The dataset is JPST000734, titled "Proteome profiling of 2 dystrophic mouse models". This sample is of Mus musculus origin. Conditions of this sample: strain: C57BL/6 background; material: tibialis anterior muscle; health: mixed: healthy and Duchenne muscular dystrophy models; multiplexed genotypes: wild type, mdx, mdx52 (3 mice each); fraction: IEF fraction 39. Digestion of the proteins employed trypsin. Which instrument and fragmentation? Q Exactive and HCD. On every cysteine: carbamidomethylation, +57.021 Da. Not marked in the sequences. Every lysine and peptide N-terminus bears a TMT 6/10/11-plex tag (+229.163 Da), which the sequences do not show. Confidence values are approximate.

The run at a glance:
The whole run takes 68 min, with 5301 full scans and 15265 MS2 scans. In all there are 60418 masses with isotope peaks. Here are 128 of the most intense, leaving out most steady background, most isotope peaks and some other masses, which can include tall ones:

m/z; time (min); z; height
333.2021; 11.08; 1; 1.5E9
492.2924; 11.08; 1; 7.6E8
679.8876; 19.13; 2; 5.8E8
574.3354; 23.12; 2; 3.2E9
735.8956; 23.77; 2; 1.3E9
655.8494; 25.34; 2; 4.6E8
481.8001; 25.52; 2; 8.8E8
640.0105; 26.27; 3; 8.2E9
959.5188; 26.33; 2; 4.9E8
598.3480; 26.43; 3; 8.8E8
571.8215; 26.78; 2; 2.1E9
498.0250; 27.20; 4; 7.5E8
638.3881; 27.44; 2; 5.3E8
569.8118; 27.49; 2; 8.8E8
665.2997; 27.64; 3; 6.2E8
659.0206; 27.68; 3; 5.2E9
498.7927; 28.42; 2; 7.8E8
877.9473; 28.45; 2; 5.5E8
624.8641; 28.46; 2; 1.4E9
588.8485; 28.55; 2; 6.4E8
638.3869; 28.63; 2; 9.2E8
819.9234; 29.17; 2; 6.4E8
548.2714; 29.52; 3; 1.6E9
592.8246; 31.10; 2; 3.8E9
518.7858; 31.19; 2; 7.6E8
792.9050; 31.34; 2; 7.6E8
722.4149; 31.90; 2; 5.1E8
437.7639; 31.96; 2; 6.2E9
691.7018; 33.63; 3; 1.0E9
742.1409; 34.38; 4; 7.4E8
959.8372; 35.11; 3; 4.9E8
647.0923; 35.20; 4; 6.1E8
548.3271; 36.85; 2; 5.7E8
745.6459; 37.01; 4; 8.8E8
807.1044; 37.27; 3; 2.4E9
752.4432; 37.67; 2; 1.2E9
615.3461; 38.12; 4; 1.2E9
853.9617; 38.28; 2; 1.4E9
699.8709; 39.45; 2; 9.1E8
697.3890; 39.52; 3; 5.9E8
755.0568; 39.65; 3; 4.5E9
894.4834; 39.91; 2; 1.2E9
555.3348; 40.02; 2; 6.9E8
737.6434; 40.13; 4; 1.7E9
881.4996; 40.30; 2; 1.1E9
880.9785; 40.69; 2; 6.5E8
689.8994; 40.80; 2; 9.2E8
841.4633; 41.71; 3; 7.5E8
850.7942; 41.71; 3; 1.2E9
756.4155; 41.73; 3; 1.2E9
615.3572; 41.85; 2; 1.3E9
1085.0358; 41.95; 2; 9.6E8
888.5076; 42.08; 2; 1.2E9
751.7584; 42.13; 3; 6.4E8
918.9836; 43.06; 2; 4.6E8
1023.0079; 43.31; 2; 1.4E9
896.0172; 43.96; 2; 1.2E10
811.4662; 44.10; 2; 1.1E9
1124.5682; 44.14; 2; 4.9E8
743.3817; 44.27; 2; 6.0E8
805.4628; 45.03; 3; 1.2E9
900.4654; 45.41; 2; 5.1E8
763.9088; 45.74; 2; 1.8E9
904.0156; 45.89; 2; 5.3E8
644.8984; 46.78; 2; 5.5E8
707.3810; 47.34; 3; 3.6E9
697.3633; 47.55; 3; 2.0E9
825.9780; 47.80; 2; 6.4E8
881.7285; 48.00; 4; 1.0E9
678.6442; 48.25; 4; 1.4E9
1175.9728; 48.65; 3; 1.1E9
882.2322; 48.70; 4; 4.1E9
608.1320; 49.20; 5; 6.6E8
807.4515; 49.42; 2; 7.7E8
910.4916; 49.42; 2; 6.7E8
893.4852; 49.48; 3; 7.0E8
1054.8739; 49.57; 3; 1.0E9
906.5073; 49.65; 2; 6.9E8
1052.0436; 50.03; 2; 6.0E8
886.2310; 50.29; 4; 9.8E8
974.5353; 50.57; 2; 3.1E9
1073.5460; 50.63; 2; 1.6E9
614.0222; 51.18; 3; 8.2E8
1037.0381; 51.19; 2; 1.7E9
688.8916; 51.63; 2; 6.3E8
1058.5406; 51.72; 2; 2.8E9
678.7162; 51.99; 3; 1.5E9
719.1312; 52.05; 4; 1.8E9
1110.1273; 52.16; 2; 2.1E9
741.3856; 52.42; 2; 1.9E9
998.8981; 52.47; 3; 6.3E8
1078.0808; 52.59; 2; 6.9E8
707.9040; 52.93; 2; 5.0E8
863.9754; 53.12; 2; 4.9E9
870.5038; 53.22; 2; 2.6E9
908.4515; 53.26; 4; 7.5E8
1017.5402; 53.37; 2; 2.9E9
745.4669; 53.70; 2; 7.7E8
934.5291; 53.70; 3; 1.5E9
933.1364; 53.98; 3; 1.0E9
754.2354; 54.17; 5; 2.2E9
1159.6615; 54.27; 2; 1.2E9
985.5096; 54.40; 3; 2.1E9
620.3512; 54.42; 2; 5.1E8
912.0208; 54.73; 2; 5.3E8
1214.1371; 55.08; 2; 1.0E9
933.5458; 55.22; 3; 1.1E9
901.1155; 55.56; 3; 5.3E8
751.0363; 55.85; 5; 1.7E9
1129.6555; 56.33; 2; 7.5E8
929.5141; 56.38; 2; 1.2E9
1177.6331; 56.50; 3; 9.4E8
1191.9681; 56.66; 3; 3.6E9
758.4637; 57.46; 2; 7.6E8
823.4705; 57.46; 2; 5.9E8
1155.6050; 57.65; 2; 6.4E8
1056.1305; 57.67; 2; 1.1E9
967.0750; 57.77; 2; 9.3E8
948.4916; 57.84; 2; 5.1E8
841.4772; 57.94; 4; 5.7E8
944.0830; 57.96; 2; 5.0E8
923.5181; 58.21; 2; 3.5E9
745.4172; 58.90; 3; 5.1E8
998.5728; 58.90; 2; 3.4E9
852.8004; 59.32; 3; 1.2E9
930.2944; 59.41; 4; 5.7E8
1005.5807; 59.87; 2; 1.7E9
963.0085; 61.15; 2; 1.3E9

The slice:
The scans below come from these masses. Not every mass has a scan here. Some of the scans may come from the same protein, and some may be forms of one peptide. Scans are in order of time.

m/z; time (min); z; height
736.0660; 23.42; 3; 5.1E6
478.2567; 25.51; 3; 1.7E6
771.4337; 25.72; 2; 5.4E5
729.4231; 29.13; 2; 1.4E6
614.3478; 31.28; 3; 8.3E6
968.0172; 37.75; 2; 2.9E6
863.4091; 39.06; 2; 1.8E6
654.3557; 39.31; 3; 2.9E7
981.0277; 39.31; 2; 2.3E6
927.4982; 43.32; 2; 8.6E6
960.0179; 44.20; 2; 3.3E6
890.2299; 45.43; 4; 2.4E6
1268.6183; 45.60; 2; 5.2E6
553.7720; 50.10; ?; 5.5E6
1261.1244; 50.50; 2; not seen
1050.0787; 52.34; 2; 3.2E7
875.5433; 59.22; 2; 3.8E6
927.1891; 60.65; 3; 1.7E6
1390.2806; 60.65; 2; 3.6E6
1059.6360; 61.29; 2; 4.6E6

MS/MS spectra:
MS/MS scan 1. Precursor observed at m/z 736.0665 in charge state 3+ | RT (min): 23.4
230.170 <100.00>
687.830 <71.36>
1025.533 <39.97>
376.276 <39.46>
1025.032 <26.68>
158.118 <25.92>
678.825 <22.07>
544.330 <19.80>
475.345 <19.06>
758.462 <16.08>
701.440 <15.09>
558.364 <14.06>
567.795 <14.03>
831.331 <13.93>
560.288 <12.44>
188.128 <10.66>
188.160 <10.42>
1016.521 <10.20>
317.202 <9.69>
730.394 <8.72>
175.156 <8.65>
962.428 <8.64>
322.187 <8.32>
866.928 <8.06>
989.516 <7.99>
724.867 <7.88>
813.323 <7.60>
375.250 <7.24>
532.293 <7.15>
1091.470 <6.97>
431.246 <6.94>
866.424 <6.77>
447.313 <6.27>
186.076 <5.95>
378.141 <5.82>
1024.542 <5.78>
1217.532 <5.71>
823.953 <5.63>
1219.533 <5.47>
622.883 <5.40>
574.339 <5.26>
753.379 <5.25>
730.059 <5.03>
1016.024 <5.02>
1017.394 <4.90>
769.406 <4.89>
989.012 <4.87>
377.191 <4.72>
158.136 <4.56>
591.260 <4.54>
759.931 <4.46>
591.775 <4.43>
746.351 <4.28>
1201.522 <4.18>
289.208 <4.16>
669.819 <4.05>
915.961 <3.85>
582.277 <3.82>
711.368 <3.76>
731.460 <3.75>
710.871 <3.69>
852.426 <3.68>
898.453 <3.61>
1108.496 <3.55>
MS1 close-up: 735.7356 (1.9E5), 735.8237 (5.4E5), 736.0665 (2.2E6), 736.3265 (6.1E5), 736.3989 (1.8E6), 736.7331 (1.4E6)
Best match: SNEEGSEEKGPEVK
Probability correct: 0.99
Protein: 14-3-3 protein sigma (Sfn, O70456)
Fragment ions: cleaved tag (230.17); y_1 (376.28); internal EKG (544.33); y_2 (475.35); y_5 (758.46); y_4 (701.44); y_6(2+) (558.36); b_3 (560.29); b_1 (317.20); prec-17(3+) (730.39); b_7 (962.43); b_12(2+) iso1 (866.93); b_9(2+) (724.87); a_3 (532.29); b_8 (1091.47); b_2 (431.25); b_12(2+) (866.42); y_11(2+) (823.95); y_7(2+) (622.88); b_10(2+) (753.38); prec-18(3+) (730.06); b_5 (746.35); a_1 (289.21); b_13(2+) (915.96)

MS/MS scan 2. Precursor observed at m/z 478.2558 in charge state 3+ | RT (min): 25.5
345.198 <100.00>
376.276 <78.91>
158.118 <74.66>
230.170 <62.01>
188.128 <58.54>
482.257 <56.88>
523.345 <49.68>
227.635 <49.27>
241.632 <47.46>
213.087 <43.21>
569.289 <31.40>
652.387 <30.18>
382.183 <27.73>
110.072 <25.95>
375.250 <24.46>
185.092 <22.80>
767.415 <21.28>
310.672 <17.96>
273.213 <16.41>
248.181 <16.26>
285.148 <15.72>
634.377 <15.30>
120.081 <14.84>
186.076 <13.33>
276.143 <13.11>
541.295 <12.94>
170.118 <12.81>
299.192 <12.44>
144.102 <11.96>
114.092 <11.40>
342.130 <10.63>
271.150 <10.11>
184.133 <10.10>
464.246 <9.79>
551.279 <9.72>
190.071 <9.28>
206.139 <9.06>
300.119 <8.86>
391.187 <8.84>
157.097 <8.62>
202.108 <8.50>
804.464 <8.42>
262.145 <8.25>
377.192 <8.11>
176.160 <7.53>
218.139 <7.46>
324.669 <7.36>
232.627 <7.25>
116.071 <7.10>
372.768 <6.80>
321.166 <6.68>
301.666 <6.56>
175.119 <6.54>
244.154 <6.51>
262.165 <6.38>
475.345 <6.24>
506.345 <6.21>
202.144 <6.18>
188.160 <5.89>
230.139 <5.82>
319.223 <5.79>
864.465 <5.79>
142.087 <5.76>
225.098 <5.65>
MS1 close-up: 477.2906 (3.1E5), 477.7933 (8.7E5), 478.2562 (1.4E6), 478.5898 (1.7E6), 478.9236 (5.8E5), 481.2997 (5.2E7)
Best match: N(+0.98)HSPDEFK
Probability correct: 0.99
Protein: Enoyl-[acyl-carrier-protein] reductase, mitochondrial (Mecr, Q9DCS3)
Fragment ions: b_1 (345.20); y_1 (376.28); cleaved tag (230.17); b_2 (482.26); y_2 (523.35); b_2(2+) (241.63); internal PD (213.09); b_3 (569.29); y_3 (652.39); b_5-18(2+) (382.18); immonium H (110.07); internal SP (185.09); y_4 (767.42); b_3(2+) (285.15); y_3-18 (634.38); immonium F (120.08); b_3-18(2+) (276.14); a_3 (541.30); internal PDE (342.13); b_2-18 (464.25); b_3-18 (551.28); internal SPD (300.12); b_5(2+) (391.19); internal SP-28 (157.10); b_4-18(2+) (324.67); b_2-18(2+) (232.63); y_5 (864.47); internal HS (225.10)

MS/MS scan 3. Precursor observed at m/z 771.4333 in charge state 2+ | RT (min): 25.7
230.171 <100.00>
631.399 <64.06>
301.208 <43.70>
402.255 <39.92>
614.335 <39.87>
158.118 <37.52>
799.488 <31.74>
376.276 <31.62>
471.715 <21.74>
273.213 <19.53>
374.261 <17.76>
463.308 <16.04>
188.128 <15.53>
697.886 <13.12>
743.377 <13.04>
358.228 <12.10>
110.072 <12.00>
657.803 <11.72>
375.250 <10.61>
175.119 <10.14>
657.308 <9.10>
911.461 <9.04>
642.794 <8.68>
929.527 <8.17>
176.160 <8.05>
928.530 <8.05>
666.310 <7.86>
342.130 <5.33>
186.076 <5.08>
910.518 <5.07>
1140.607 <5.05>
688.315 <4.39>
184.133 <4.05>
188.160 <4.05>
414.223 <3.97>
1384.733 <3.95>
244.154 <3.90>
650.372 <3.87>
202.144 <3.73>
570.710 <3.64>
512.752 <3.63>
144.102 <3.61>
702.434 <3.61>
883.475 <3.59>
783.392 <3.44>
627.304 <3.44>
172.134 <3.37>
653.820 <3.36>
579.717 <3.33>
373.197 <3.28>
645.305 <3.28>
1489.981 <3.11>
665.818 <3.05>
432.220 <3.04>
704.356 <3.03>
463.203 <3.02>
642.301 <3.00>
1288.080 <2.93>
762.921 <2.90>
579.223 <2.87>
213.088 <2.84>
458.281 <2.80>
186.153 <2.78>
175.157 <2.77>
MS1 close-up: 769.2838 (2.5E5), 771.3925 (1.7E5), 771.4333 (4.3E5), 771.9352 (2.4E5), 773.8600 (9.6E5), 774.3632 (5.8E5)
Best match: ATPDEPAPASK
Probability correct: 0.99
Protein: Rho guanine nucleotide exchange factor 17 (Arhgef17, Q80U35)
Fragment ions: cleaved tag (230.17); y_4 (631.40); b_1 (301.21); b_2 (402.26); b_4 (614.34); y_6 (799.49); y_1 (376.28); a_1 (273.21); a_2 (374.26); y_2 (463.31); b_5 (743.38); b_7 (911.46); y_7 iso1 (929.53); y_7 (928.53); internal PDE (342.13); y_7-18 (910.52); y_9 (1140.61); y_5 (702.43); a_7 (883.48); prec-17(2+) (762.92); internal PD (213.09)

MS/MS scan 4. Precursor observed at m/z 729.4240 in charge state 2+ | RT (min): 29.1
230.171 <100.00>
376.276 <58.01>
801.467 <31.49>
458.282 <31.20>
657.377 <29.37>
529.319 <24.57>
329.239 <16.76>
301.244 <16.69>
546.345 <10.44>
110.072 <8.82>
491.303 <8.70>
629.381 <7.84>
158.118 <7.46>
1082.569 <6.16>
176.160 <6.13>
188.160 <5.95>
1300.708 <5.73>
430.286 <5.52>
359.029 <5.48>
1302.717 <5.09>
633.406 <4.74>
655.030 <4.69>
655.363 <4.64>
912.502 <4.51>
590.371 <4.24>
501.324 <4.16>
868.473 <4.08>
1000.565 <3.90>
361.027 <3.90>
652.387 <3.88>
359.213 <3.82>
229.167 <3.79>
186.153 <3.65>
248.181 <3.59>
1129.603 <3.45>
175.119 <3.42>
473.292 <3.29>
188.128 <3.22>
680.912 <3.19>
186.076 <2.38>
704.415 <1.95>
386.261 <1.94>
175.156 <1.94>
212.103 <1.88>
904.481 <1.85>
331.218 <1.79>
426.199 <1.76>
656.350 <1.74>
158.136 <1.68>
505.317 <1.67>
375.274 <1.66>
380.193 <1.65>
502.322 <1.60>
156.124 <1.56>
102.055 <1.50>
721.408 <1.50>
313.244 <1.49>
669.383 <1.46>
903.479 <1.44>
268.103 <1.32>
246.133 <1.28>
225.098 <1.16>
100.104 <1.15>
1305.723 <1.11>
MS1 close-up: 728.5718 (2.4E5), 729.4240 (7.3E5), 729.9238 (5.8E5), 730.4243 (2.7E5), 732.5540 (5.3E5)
Best match: VEAQPNVDK
Probability correct: 0.99
Protein: 2-oxoglutarate dehydrogenase complex component E1 (Ogdh, Q60597)
Fragment ions: cleaved tag (230.17); y_1 (376.28); y_5 (801.47); b_2 (458.28); b_4 (657.38); b_3 (529.32); b_1 (329.24); a_1 (301.24); y_2 (491.30); a_4 (629.38); b_8 (1082.57); a_2 (430.29); y_6-17 (912.50); y_3 (590.37); a_3 (501.32); b_6 (868.47); y_7 (1000.57); y_8 (1129.60); y_2-18 (473.29); y_4 (704.42); internal PN (212.10); internal EAQP (426.20); immonium E (102.06)

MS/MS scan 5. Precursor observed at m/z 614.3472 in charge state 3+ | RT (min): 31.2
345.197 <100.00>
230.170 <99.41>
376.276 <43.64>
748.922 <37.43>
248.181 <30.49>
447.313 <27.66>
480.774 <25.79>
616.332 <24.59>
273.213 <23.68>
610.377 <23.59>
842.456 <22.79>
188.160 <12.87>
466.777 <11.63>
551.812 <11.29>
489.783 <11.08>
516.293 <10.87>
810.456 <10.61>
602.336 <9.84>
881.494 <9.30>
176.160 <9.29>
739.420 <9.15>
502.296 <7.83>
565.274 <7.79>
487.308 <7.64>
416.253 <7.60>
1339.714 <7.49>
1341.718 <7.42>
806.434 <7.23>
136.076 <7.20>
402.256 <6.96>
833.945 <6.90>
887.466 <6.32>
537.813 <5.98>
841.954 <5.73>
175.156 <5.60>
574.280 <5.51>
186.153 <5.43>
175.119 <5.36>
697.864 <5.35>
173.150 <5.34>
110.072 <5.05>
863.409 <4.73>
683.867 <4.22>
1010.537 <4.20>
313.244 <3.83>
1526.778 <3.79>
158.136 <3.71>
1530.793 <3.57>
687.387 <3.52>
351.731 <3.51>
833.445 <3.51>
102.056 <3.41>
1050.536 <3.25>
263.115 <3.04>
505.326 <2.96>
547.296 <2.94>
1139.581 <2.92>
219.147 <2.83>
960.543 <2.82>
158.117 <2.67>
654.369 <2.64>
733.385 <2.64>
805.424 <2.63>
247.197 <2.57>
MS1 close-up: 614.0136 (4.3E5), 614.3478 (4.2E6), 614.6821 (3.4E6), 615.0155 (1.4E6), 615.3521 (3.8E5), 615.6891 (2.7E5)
Best match: N(+0.98)KEEAAEYAK
Probability correct: 0.99
Protein: Small ribosomal subunit protein eS6 (Rps6, P62754)
Fragment ions: b_1 (345.20); cleaved tag (230.17); y_1 (376.28); y_9(2+) (748.92); y_2 (447.31); b_4(2+) (480.77); b_7(2+) (616.33); y_3 (610.38); b_6(2+) (551.81); b_5(2+) (516.29); y_5 (810.46); y_6 (881.49); y_4 (739.42); internal KE (487.31); b_3(2+) (416.25); immonium Y (136.08); b_8(2+) (697.86); y_7 (1010.54); internal KEEA (687.39); b_2(2+) (351.73); immonium E (102.06); y_8 (1139.58); b_4 (960.54); b_9(2+) (733.39)

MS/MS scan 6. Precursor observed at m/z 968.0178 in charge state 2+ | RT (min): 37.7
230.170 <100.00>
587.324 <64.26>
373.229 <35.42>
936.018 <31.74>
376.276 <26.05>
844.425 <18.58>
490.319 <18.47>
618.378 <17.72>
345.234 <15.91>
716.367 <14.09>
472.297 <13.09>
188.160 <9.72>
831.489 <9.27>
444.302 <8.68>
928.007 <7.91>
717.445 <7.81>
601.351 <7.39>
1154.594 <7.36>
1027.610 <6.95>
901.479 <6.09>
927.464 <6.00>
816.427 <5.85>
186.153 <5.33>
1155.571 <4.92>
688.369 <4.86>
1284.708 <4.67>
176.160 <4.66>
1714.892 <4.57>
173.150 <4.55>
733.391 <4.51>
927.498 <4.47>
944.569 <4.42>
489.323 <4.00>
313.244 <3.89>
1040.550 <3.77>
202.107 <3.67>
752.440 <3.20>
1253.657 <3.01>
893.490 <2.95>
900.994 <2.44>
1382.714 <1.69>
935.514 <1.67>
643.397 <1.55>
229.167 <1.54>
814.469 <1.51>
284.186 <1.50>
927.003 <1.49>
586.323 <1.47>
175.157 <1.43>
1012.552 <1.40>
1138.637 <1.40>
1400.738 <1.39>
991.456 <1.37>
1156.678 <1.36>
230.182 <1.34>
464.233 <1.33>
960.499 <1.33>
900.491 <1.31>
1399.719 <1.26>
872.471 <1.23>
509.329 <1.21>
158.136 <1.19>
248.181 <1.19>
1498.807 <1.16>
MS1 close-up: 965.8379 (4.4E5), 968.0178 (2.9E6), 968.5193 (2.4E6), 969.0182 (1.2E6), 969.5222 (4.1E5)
Best match: E(+14.02)VDEQM(+15.99)LNVQNK
Probability correct: 0.90
Protein: Tubulin beta-4B chain (Tubb4b, P68372) (or a close relative)
Fragment ions: cleaved tag (230.17); b_3 (587.32); b_1 (373.23); prec-64(2+) (936.02); y_1 (376.28); b_5 (844.43); y_2 (490.32); y_3 (618.38); a_1 (345.23); b_4 (716.37); b_2 (472.30); y_5 (831.49); a_2 (444.30); y_4 (717.45); y_3-17 (601.35); b_8-64 (1154.59); y_7-64 (1027.61); b_6-64 (927.46); a_5 (816.43); a_4 (688.37); y_9-64 (1284.71); y_6 (944.57); b_7-64 (1040.55); b_9-64 (1253.66); y_5-17 (814.47); b_6 (991.46); y_11-64 (1498.81)

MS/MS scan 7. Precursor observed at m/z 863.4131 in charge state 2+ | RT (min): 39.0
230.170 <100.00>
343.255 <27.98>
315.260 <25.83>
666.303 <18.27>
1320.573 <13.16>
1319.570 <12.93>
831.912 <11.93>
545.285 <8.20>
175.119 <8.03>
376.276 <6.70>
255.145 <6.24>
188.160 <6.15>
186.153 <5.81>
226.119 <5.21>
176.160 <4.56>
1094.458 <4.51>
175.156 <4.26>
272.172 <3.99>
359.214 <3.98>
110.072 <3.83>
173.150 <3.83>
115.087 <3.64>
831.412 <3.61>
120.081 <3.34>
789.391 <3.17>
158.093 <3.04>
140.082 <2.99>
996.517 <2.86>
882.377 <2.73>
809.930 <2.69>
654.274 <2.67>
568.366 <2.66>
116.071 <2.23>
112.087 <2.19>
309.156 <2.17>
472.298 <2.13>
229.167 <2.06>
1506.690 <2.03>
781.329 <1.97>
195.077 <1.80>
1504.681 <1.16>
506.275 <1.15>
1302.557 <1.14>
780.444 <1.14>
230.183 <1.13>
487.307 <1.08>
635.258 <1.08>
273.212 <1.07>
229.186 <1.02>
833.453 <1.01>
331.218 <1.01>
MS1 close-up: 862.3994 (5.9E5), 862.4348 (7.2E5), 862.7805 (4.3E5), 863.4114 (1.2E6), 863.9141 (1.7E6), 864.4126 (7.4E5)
Best match: LPQM(+15.99)ETDCFSPR
Probability correct: 0.99
Protein: Isoform 5 of E3 ubiquitin-protein ligase UBR4 (Ubr4, A2AN08-5)
Fragment ions: cleaved tag (230.17); b_1 (343.26); a_1 (315.26); y_5 (666.30); y_11-64 iso1 (1320.57); y_11-64 (1319.57); y_1 (175.12); y_2-17 (255.15); y_9-64 (1094.46); y_2 (272.17); prec-64(2+) (831.41); immonium F (120.08); y_1-17 (158.09); b_7-64 (996.52); y_7 (882.38); b_3 (568.37); immonium R-17 (112.09); y_6 (781.33); y_4 (506.28); b_5-64 (780.44)

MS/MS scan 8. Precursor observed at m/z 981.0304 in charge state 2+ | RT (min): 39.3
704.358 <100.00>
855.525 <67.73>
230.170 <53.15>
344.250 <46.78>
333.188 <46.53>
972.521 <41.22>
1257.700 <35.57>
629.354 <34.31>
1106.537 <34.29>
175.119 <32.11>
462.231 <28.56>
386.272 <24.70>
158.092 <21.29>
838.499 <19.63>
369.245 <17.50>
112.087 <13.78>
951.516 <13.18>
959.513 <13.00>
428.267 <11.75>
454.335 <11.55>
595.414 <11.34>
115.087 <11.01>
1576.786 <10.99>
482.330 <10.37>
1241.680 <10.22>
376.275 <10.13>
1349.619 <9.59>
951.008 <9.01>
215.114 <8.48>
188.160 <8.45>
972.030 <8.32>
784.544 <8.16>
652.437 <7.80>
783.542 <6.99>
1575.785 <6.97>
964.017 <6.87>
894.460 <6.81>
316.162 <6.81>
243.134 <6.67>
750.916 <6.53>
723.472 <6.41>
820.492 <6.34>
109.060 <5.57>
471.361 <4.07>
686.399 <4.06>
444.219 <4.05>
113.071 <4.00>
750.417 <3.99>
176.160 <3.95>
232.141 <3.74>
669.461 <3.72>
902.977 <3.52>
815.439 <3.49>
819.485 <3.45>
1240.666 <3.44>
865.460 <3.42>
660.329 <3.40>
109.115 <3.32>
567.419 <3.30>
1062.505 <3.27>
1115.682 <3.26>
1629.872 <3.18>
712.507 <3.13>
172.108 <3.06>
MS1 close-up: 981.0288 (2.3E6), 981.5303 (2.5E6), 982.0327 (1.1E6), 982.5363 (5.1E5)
Best match: RILGADTSVDLEETGR
Probability correct: 0.99
Protein: ATP synthase F(1) complex subunit alpha, mitochondrial (Atp5f1a, Q03265)
Fragment ions: y_6 (704.36); b_6 (855.53); cleaved tag (230.17); y_3 (333.19); prec-17(2+) (972.52); b_10 (1257.70); b_10(2+) (629.35); y_10 (1106.54); y_1 (175.12); y_4 (462.23); b_1 (386.27); y_1-17 (158.09); b_6-17 (838.50); immonium R-17 (112.09); b_3-17 (595.41); y_15 iso1 (1576.79); b_2-17 (482.33); y_13 (1349.62); y_2-17 (215.11); prec-18(2+) (972.03); b_4-17 (652.44); y_15 (1575.79); y_3-17 (316.16); internal LE (243.13); b_12(2+) iso1 (750.92); b_5-17 (723.47); a_2 (471.36); y_4-18 (444.22); b_12(2+) (750.42); y_2 (232.14); b_4 (669.46); b_10-17 (1240.67); b_14(2+) (865.46)

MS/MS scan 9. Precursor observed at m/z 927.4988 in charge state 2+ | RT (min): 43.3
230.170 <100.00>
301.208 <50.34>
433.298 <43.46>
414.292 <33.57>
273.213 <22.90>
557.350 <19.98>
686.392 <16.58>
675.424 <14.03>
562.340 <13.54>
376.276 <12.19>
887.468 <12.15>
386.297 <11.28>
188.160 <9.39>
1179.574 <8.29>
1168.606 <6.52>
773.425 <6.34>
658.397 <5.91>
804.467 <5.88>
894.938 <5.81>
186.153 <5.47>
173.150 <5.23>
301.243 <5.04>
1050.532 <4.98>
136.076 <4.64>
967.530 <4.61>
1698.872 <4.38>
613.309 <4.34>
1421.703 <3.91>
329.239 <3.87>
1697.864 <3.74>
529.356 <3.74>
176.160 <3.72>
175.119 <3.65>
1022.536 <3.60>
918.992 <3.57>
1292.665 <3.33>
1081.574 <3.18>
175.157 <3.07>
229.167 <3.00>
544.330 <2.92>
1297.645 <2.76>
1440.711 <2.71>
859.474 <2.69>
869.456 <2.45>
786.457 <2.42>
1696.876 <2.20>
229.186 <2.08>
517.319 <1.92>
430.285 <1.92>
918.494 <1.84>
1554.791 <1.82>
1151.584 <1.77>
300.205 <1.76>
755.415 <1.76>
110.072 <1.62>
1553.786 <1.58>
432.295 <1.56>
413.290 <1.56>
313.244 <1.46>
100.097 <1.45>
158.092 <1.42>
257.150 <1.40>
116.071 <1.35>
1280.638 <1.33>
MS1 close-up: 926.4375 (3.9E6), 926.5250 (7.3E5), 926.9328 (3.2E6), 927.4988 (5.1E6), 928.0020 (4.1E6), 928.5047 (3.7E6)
Best match: ALE(+14.02)ESNYELEGK
Probability correct: 0.90
Protein: Keratin, type I cytoskeletal 10 (KRT10, P13645, Homo sapiens) (or a close relative), a common contaminant
Fragment ions: cleaved tag (230.17); b_1 (301.21); y_2 (433.30); b_2 (414.29); a_1 (273.21); b_3 (557.35); b_4 (686.39); y_4 (675.42); y_3 (562.34); y_1 (376.28); b_6 (887.47); a_2 (386.30); b_8 (1179.57); y_8 (1168.61); b_5 (773.43); y_4-17 (658.40); y_5 (804.47); b_7 (1050.53); immonium Y (136.08); y_6 (967.53); b_10 (1421.70); a_3 (529.36); a_7 (1022.54); prec-17(2+) (918.99); b_9 (1292.67); y_7 (1081.57); y_3-18 (544.33); y_9 (1297.65); y_10 (1440.71); a_6 (859.47); b_6-18 (869.46); y_5-18 (786.46); prec-18(2+) (918.49); y_11 iso1 (1554.79); y_8-17 (1151.58); b_5-18 (755.42); y_11 (1553.79); internal LE(+14.02) (257.15)

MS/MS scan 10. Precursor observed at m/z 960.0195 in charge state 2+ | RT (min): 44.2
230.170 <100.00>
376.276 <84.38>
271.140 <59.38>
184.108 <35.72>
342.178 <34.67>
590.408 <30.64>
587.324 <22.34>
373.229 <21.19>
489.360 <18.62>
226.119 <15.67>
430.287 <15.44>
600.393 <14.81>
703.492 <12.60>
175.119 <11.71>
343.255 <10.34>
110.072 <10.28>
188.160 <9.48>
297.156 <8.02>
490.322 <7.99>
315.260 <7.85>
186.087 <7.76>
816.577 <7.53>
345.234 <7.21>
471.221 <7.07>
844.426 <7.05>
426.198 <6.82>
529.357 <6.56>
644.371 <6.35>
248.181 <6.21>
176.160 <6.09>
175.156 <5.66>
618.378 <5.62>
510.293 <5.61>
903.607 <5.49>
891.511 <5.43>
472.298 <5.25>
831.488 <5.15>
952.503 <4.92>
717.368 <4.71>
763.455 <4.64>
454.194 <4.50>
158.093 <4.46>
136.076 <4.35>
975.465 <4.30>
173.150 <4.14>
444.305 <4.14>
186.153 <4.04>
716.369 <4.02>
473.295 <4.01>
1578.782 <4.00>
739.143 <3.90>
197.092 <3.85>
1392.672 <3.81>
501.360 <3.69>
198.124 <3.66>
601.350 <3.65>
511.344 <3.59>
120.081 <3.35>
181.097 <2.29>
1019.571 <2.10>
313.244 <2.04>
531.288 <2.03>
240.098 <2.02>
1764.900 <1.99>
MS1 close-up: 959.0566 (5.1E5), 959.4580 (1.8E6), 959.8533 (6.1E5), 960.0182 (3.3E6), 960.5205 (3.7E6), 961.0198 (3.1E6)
Relative to scan 6, the neutral mass is about 16.00 Da lighter. Recurring here: scan 6's b_2, b_3, b_4, b_5, y_1, y_2, y_3 and y_5. Shifted by that mass: scan 6's b_6 to 975.47.
Best match: E(+14.02)VDEQMLNVQNK
Probability correct: 0.90
Protein: Tubulin beta-4B chain (Tubb4b, P68372) (or a close relative)
Fragment ions: cleaved tag (230.17); y_1 (376.28); internal NVQ (342.18); b_3 (587.32); b_1 (373.23); y_2 (490.32); a_1 (345.23); b_5 (844.43); y_3 (618.38); b_2 (472.30); y_5 (831.49); b_6 (975.47); a_2 (444.31); b_4 (716.37); y_2-17 (473.30); y_3-17 (601.35)

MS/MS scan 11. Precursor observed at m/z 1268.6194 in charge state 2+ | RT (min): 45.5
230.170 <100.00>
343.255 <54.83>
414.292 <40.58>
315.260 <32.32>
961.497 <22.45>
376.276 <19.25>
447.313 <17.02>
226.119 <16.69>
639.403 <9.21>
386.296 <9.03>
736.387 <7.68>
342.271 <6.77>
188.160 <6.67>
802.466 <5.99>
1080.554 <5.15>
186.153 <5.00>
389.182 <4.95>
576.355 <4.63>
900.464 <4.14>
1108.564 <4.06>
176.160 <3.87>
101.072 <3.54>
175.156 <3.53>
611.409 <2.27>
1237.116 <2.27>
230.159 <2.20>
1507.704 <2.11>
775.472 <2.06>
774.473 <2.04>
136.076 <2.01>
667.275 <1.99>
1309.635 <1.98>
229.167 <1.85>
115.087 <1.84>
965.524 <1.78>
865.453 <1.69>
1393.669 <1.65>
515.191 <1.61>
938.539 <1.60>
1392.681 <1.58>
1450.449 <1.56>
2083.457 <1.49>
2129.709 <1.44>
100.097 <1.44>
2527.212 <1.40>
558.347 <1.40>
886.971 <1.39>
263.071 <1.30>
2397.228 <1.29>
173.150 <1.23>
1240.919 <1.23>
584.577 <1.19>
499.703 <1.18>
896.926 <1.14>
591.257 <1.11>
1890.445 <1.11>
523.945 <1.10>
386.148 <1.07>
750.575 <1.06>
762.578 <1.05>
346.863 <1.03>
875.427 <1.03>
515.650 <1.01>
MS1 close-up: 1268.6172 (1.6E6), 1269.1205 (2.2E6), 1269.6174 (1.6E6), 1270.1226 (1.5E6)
Best match: IAPQYYDM(+15.99)SNFPQCEAK
Probability correct: 0.99
Protein: ATP-dependent RNA helicase DHX15 (Dhx15, O35286)
Fragment ions: cleaved tag (230.17); b_1 (343.26); b_2 (414.29); a_1 (315.26); y_6 (961.50); y_1 (376.28); y_2 (447.31); internal PQ (226.12); b_4 (639.40); a_2 (386.30); y_4 (736.39); b_5 (802.47); b_7 (1080.55); internal PQY (389.18); y_3 (576.36); y_7 (1108.56); immonium Q (101.07); a_4 (611.41); y_11-64 (1507.70); a_5 iso1 (775.47); a_5 (774.47); immonium Y (136.08); internal PQYYD (667.28); y_9 (1309.64); b_6 (965.52); internal PQCE (515.19); y_10-64 (1392.68); y_3-18 (558.35); internal DM(+15.99) (263.07); internal PQC (386.15)

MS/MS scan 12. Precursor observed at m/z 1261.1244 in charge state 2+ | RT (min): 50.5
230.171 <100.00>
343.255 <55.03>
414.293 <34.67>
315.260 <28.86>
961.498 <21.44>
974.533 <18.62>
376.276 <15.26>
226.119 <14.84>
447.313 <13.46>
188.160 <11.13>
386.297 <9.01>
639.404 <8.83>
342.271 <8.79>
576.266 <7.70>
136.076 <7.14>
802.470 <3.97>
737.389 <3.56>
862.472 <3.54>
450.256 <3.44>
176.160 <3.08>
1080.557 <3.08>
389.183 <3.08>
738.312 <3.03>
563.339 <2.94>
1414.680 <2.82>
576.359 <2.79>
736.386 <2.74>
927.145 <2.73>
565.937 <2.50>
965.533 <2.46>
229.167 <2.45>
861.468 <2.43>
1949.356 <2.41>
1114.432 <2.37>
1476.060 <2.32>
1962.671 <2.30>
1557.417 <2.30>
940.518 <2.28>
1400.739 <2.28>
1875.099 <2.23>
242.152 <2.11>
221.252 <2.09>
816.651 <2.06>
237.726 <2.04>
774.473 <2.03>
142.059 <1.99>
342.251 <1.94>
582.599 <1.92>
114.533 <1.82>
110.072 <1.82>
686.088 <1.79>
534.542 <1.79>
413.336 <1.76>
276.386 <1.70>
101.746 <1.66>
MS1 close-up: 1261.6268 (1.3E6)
Best match: IAPQYYDMSNFPQCEAK picked at isotope +1
Probability correct: 0.99
Protein: ATP-dependent RNA helicase DHX15 (Dhx15, O35286)
Fragment ions: cleaved tag (230.17); b_1 (343.26); b_2 (414.29); a_1 (315.26); y_6 (961.50); y_1 (376.28); internal PQ (226.12); y_2 (447.31); a_2 (386.30); b_4 (639.40); immonium Y (136.08); b_5 (802.47); y_4 iso1 (737.39); b_7 (1080.56); internal PQY (389.18); y_3 (576.36); y_4 (736.39); b_6 (965.53); a_5 (774.47)

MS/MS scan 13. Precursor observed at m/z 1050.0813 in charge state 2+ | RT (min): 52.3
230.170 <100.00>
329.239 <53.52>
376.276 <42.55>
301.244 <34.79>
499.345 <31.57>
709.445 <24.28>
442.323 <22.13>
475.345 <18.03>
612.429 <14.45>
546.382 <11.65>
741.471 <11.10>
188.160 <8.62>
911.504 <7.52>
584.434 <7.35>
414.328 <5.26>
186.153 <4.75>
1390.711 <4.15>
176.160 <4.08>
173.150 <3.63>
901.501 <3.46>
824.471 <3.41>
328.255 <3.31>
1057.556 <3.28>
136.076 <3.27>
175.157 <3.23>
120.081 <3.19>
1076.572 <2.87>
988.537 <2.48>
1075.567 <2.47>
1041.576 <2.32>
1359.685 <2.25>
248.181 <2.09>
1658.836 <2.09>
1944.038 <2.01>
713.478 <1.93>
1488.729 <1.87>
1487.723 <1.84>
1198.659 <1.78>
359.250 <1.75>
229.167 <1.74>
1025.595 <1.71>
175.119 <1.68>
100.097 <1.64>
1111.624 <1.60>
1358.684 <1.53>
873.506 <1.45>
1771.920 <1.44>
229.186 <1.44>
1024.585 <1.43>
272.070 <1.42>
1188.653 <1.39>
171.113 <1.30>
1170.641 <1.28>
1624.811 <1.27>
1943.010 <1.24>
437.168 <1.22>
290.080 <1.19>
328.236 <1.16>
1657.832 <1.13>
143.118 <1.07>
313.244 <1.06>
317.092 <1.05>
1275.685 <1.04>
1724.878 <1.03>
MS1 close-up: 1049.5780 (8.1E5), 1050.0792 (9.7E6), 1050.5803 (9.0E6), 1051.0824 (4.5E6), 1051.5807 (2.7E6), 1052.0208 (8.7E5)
Best match: VIGIECSSISDYAVK
Probability correct: 0.99
Protein: Protein arginine N-methyltransferase 1 (Prmt1, Q9JIF0)
Fragment ions: cleaved tag (230.17); b_1 (329.24); y_1 (376.28); a_1 (301.24); b_3 (499.35); y_4 (709.45); b_2 (442.32); y_2 (475.35); b_4 (612.43); y_3 (546.38); b_5 (741.47); y_6 (911.50); a_4 (584.43); a_2 (414.33); b_11 (1390.71); b_6 (901.50); y_5 (824.47); b_8-18 (1057.56); immonium Y (136.08); b_8 iso1 (1076.57); b_7 (988.54); b_8 (1075.57); y_10 iso1 (1359.69); y_13 iso1 (1658.84); a_5 (713.48); y_11 iso1 (1488.73); y_11 (1487.72); y_9 (1198.66); y_1-17 (359.25); y_7 iso1 (1025.60); y_8 (1111.62); y_10 (1358.68); a_6 (873.51); y_7 (1024.59); internal EC-18 (272.07); b_9 (1188.65); internal IG (171.11); b_9-18 (1170.64); b_13 (1624.81); internal SDYA (437.17); internal EC (290.08); y_13 (1657.83); internal IG-28 (143.12); b_10 (1275.69)

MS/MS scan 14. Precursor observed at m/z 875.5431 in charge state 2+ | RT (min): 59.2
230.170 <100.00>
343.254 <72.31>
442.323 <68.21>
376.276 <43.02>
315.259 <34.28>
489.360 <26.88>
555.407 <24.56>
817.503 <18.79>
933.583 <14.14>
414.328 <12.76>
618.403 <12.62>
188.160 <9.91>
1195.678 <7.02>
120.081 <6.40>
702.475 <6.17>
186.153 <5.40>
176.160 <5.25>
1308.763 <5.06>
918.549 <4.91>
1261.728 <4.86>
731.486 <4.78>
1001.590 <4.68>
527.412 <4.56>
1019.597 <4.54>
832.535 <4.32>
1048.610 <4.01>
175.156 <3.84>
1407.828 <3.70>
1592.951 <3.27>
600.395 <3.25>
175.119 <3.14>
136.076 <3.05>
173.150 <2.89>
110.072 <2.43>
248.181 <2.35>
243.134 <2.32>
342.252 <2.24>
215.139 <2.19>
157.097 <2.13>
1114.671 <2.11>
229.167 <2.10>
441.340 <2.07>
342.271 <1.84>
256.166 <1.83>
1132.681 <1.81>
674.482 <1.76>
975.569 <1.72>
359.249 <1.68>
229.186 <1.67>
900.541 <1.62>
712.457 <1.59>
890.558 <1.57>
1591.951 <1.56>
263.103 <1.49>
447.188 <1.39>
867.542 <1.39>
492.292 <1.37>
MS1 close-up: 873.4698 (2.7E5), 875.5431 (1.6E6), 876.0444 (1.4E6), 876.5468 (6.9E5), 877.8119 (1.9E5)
Best match: LVIFDTTLEIK
Probability correct: 0.99
Protein: 5'-AMP-activated protein kinase subunit gamma-3 (Prkag3, Q8BGM7)
Fragment ions: cleaved tag (230.17); b_1 (343.25); b_2 (442.32); y_1 (376.28); a_1 (315.26); y_2 (489.36); b_3 (555.41); b_5 (817.50); y_6 (933.58); a_2 (414.33); y_3 (618.40); y_8 (1195.68); immonium F (120.08); b_4 (702.48); y_9 (1308.76); b_6 (918.55); b_9 (1261.73); y_4 (731.49); b_7-18 (1001.59); a_3 (527.41); b_7 (1019.60); y_5 (832.54); y_7 (1048.61); y_10 (1407.83); y_3-18 (600.40); internal LE (243.13); internal TL (215.14); b_8-18 (1114.67); b_8 (1132.68); a_4 (674.48); y_1-17 (359.25); b_6-18 (900.54); a_6 (890.56); internal FD (263.10)

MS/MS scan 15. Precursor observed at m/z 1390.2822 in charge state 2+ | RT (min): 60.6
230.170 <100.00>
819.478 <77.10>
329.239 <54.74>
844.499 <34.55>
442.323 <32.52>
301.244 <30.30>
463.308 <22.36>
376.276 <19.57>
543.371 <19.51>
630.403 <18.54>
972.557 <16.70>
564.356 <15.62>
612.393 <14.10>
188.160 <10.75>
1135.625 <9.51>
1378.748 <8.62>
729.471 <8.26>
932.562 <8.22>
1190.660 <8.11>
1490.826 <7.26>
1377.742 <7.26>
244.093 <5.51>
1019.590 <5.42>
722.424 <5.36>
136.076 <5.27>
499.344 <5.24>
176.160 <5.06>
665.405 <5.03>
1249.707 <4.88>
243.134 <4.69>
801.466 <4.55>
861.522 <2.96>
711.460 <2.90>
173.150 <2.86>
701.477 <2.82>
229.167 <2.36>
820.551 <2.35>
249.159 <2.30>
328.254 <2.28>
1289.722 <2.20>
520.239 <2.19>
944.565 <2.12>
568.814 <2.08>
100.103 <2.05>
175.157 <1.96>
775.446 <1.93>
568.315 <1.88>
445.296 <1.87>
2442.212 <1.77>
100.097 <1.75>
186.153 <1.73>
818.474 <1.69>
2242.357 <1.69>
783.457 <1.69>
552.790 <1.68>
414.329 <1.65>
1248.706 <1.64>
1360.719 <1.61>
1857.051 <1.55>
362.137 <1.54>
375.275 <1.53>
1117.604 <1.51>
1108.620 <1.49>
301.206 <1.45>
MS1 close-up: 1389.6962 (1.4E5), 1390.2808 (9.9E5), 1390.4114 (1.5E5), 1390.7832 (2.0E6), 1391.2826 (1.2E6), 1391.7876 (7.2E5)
Best match: VLTSVDQYLELVGNSLPGTTSK
Probability correct: 0.99
Protein: Protein Niban 2 (Niban2, Q8R1F1)
Fragment ions: cleaved tag (230.17); y_6 (819.48); b_1 (329.24); b_6 (844.50); b_2 (442.32); a_1 (301.24); y_2 (463.31); y_1 (376.28); b_3 (543.37); b_4 (630.40); b_7 (972.56); y_3 (564.36); b_4-18 (612.39); b_8 (1135.63); b_10 iso1 (1378.75); b_5 (729.47); y_7 (932.56); y_10 (1190.66); b_11 (1490.83); b_10 (1377.74); internal DQ (244.09); y_8 (1019.59); y_5 (722.42); immonium Y (136.08); y_4 (665.41); internal LE (243.13); y_6-18 (801.47); b_5-18 (711.46); a_5 (701.48); y_11 (1289.72); internal DQYL (520.24); a_7 (944.57); y_2-18 (445.30); a_2 (414.33); b_9 (1248.71); b_10-17 (1360.72); b_8-18 (1117.60)

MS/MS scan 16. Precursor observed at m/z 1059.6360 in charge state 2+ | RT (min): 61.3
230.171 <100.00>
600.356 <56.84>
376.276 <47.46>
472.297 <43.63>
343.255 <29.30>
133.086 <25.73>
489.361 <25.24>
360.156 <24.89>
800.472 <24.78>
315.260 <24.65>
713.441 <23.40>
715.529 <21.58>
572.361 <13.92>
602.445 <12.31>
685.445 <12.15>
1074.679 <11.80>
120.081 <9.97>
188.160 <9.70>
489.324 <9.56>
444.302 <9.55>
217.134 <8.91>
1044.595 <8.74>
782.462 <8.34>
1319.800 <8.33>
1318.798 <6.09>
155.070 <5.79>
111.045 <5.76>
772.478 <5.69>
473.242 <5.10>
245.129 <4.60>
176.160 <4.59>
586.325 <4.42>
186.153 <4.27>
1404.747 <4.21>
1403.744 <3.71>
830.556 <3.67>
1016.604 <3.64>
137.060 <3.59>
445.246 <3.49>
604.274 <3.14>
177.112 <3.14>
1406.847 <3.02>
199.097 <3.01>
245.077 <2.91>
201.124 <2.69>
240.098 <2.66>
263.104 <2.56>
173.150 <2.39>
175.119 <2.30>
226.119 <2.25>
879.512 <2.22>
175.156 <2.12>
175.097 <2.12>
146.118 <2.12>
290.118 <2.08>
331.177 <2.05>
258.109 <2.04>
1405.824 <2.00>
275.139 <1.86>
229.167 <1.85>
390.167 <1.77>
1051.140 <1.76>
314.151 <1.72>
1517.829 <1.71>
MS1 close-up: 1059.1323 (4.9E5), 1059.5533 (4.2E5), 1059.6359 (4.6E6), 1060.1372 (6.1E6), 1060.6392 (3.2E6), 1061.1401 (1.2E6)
Best match: IEQLSPFPFDLLLK
Probability correct: 0.99
Protein: 2-oxoglutarate dehydrogenase complex component E1 (Ogdh, Q60597)
Fragment ions: cleaved tag (230.17); b_3 (600.36); y_1 (376.28); b_2 (472.30); b_1 (343.26); y_2 (489.36); internal PFD (360.16); b_5 (800.47); a_1 (315.26); b_4 (713.44); y_4 (715.53); a_3 (572.36); y_3 (602.45); a_4 (685.45); y_7 (1074.68); immonium F (120.08); a_2 (444.30); internal PF-28 (217.13); b_7 (1044.60); b_5-18 (782.46); y_9 iso1 (1319.80); y_9 (1318.80); a_5 (772.48); internal PFDL (473.24); internal PF (245.13); internal PFDLL (586.33); b_10 iso1 (1404.75); b_10 (1403.74); y_5 (830.56); a_7 (1016.60); internal LSPF (445.25); internal PFPFD (604.27); internal LS (201.12); internal EQ-18 (240.10); internal FD (263.10); b_6-18 (879.51); internal EQ (258.11); y_10 (1405.82)

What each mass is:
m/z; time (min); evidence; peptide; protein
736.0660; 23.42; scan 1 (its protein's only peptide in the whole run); SNEEGSEEKGPEVK; Sfn (rests on one peptide)
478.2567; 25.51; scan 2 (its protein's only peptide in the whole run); N(+0.98)HSPDEFK; Mecr (rests on one peptide)
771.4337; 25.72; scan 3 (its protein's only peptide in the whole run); ATPDEPAPASK; Arhgef17 (rests on one peptide)
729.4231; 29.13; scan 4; VEAQPNVDK; Ogdh
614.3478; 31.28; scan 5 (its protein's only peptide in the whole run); N(+0.98)KEEAAEYAK; Rps6 (rests on one peptide)
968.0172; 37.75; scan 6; E(+14.02)VDEQM(+15.99)LNVQNK; Tubb4b (or a close relative)
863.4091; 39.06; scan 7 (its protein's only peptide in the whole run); LPQM(+15.99)ETDCFSPR; Ubr4 (rests on one peptide)
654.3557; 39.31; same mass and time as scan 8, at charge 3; RILGADTSVDLEETGR; Atp5f1a
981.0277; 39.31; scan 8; RILGADTSVDLEETGR; Atp5f1a
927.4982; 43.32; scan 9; ALE(+14.02)ESNYELEGK; KRT10 of Homo sapiens (or a close relative), a contaminant
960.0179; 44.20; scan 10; E(+14.02)VDEQMLNVQNK; Tubb4b (or a close relative)
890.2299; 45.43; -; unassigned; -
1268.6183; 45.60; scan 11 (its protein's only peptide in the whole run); IAPQYYDM(+15.99)SNFPQCEAK; Dhx15 (rests on one peptide)
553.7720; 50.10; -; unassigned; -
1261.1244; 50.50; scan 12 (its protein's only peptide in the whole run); IAPQYYDMSNFPQCEAK picked at isotope +1; Dhx15 (rests on one peptide)
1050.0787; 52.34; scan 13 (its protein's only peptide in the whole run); VIGIECSSISDYAVK; Prmt1 (rests on one peptide)
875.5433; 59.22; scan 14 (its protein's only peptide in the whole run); LVIFDTTLEIK; Prkag3 (rests on one peptide)
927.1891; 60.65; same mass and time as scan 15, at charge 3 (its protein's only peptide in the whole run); VLTSVDQYLELVGNSLPGTTSK; Niban2 (rests on one peptide)
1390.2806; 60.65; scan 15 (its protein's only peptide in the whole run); VLTSVDQYLELVGNSLPGTTSK; Niban2 (rests on one peptide)
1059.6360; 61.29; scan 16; IEQLSPFPFDLLLK; Ogdh

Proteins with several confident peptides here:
- Scans 4 and 16: 2 peptides of 2-oxoglutarate dehydrogenase complex component E1 (Ogdh, Q60597). These scans cover residues 114-122 and 930-943 of its 1023 residues.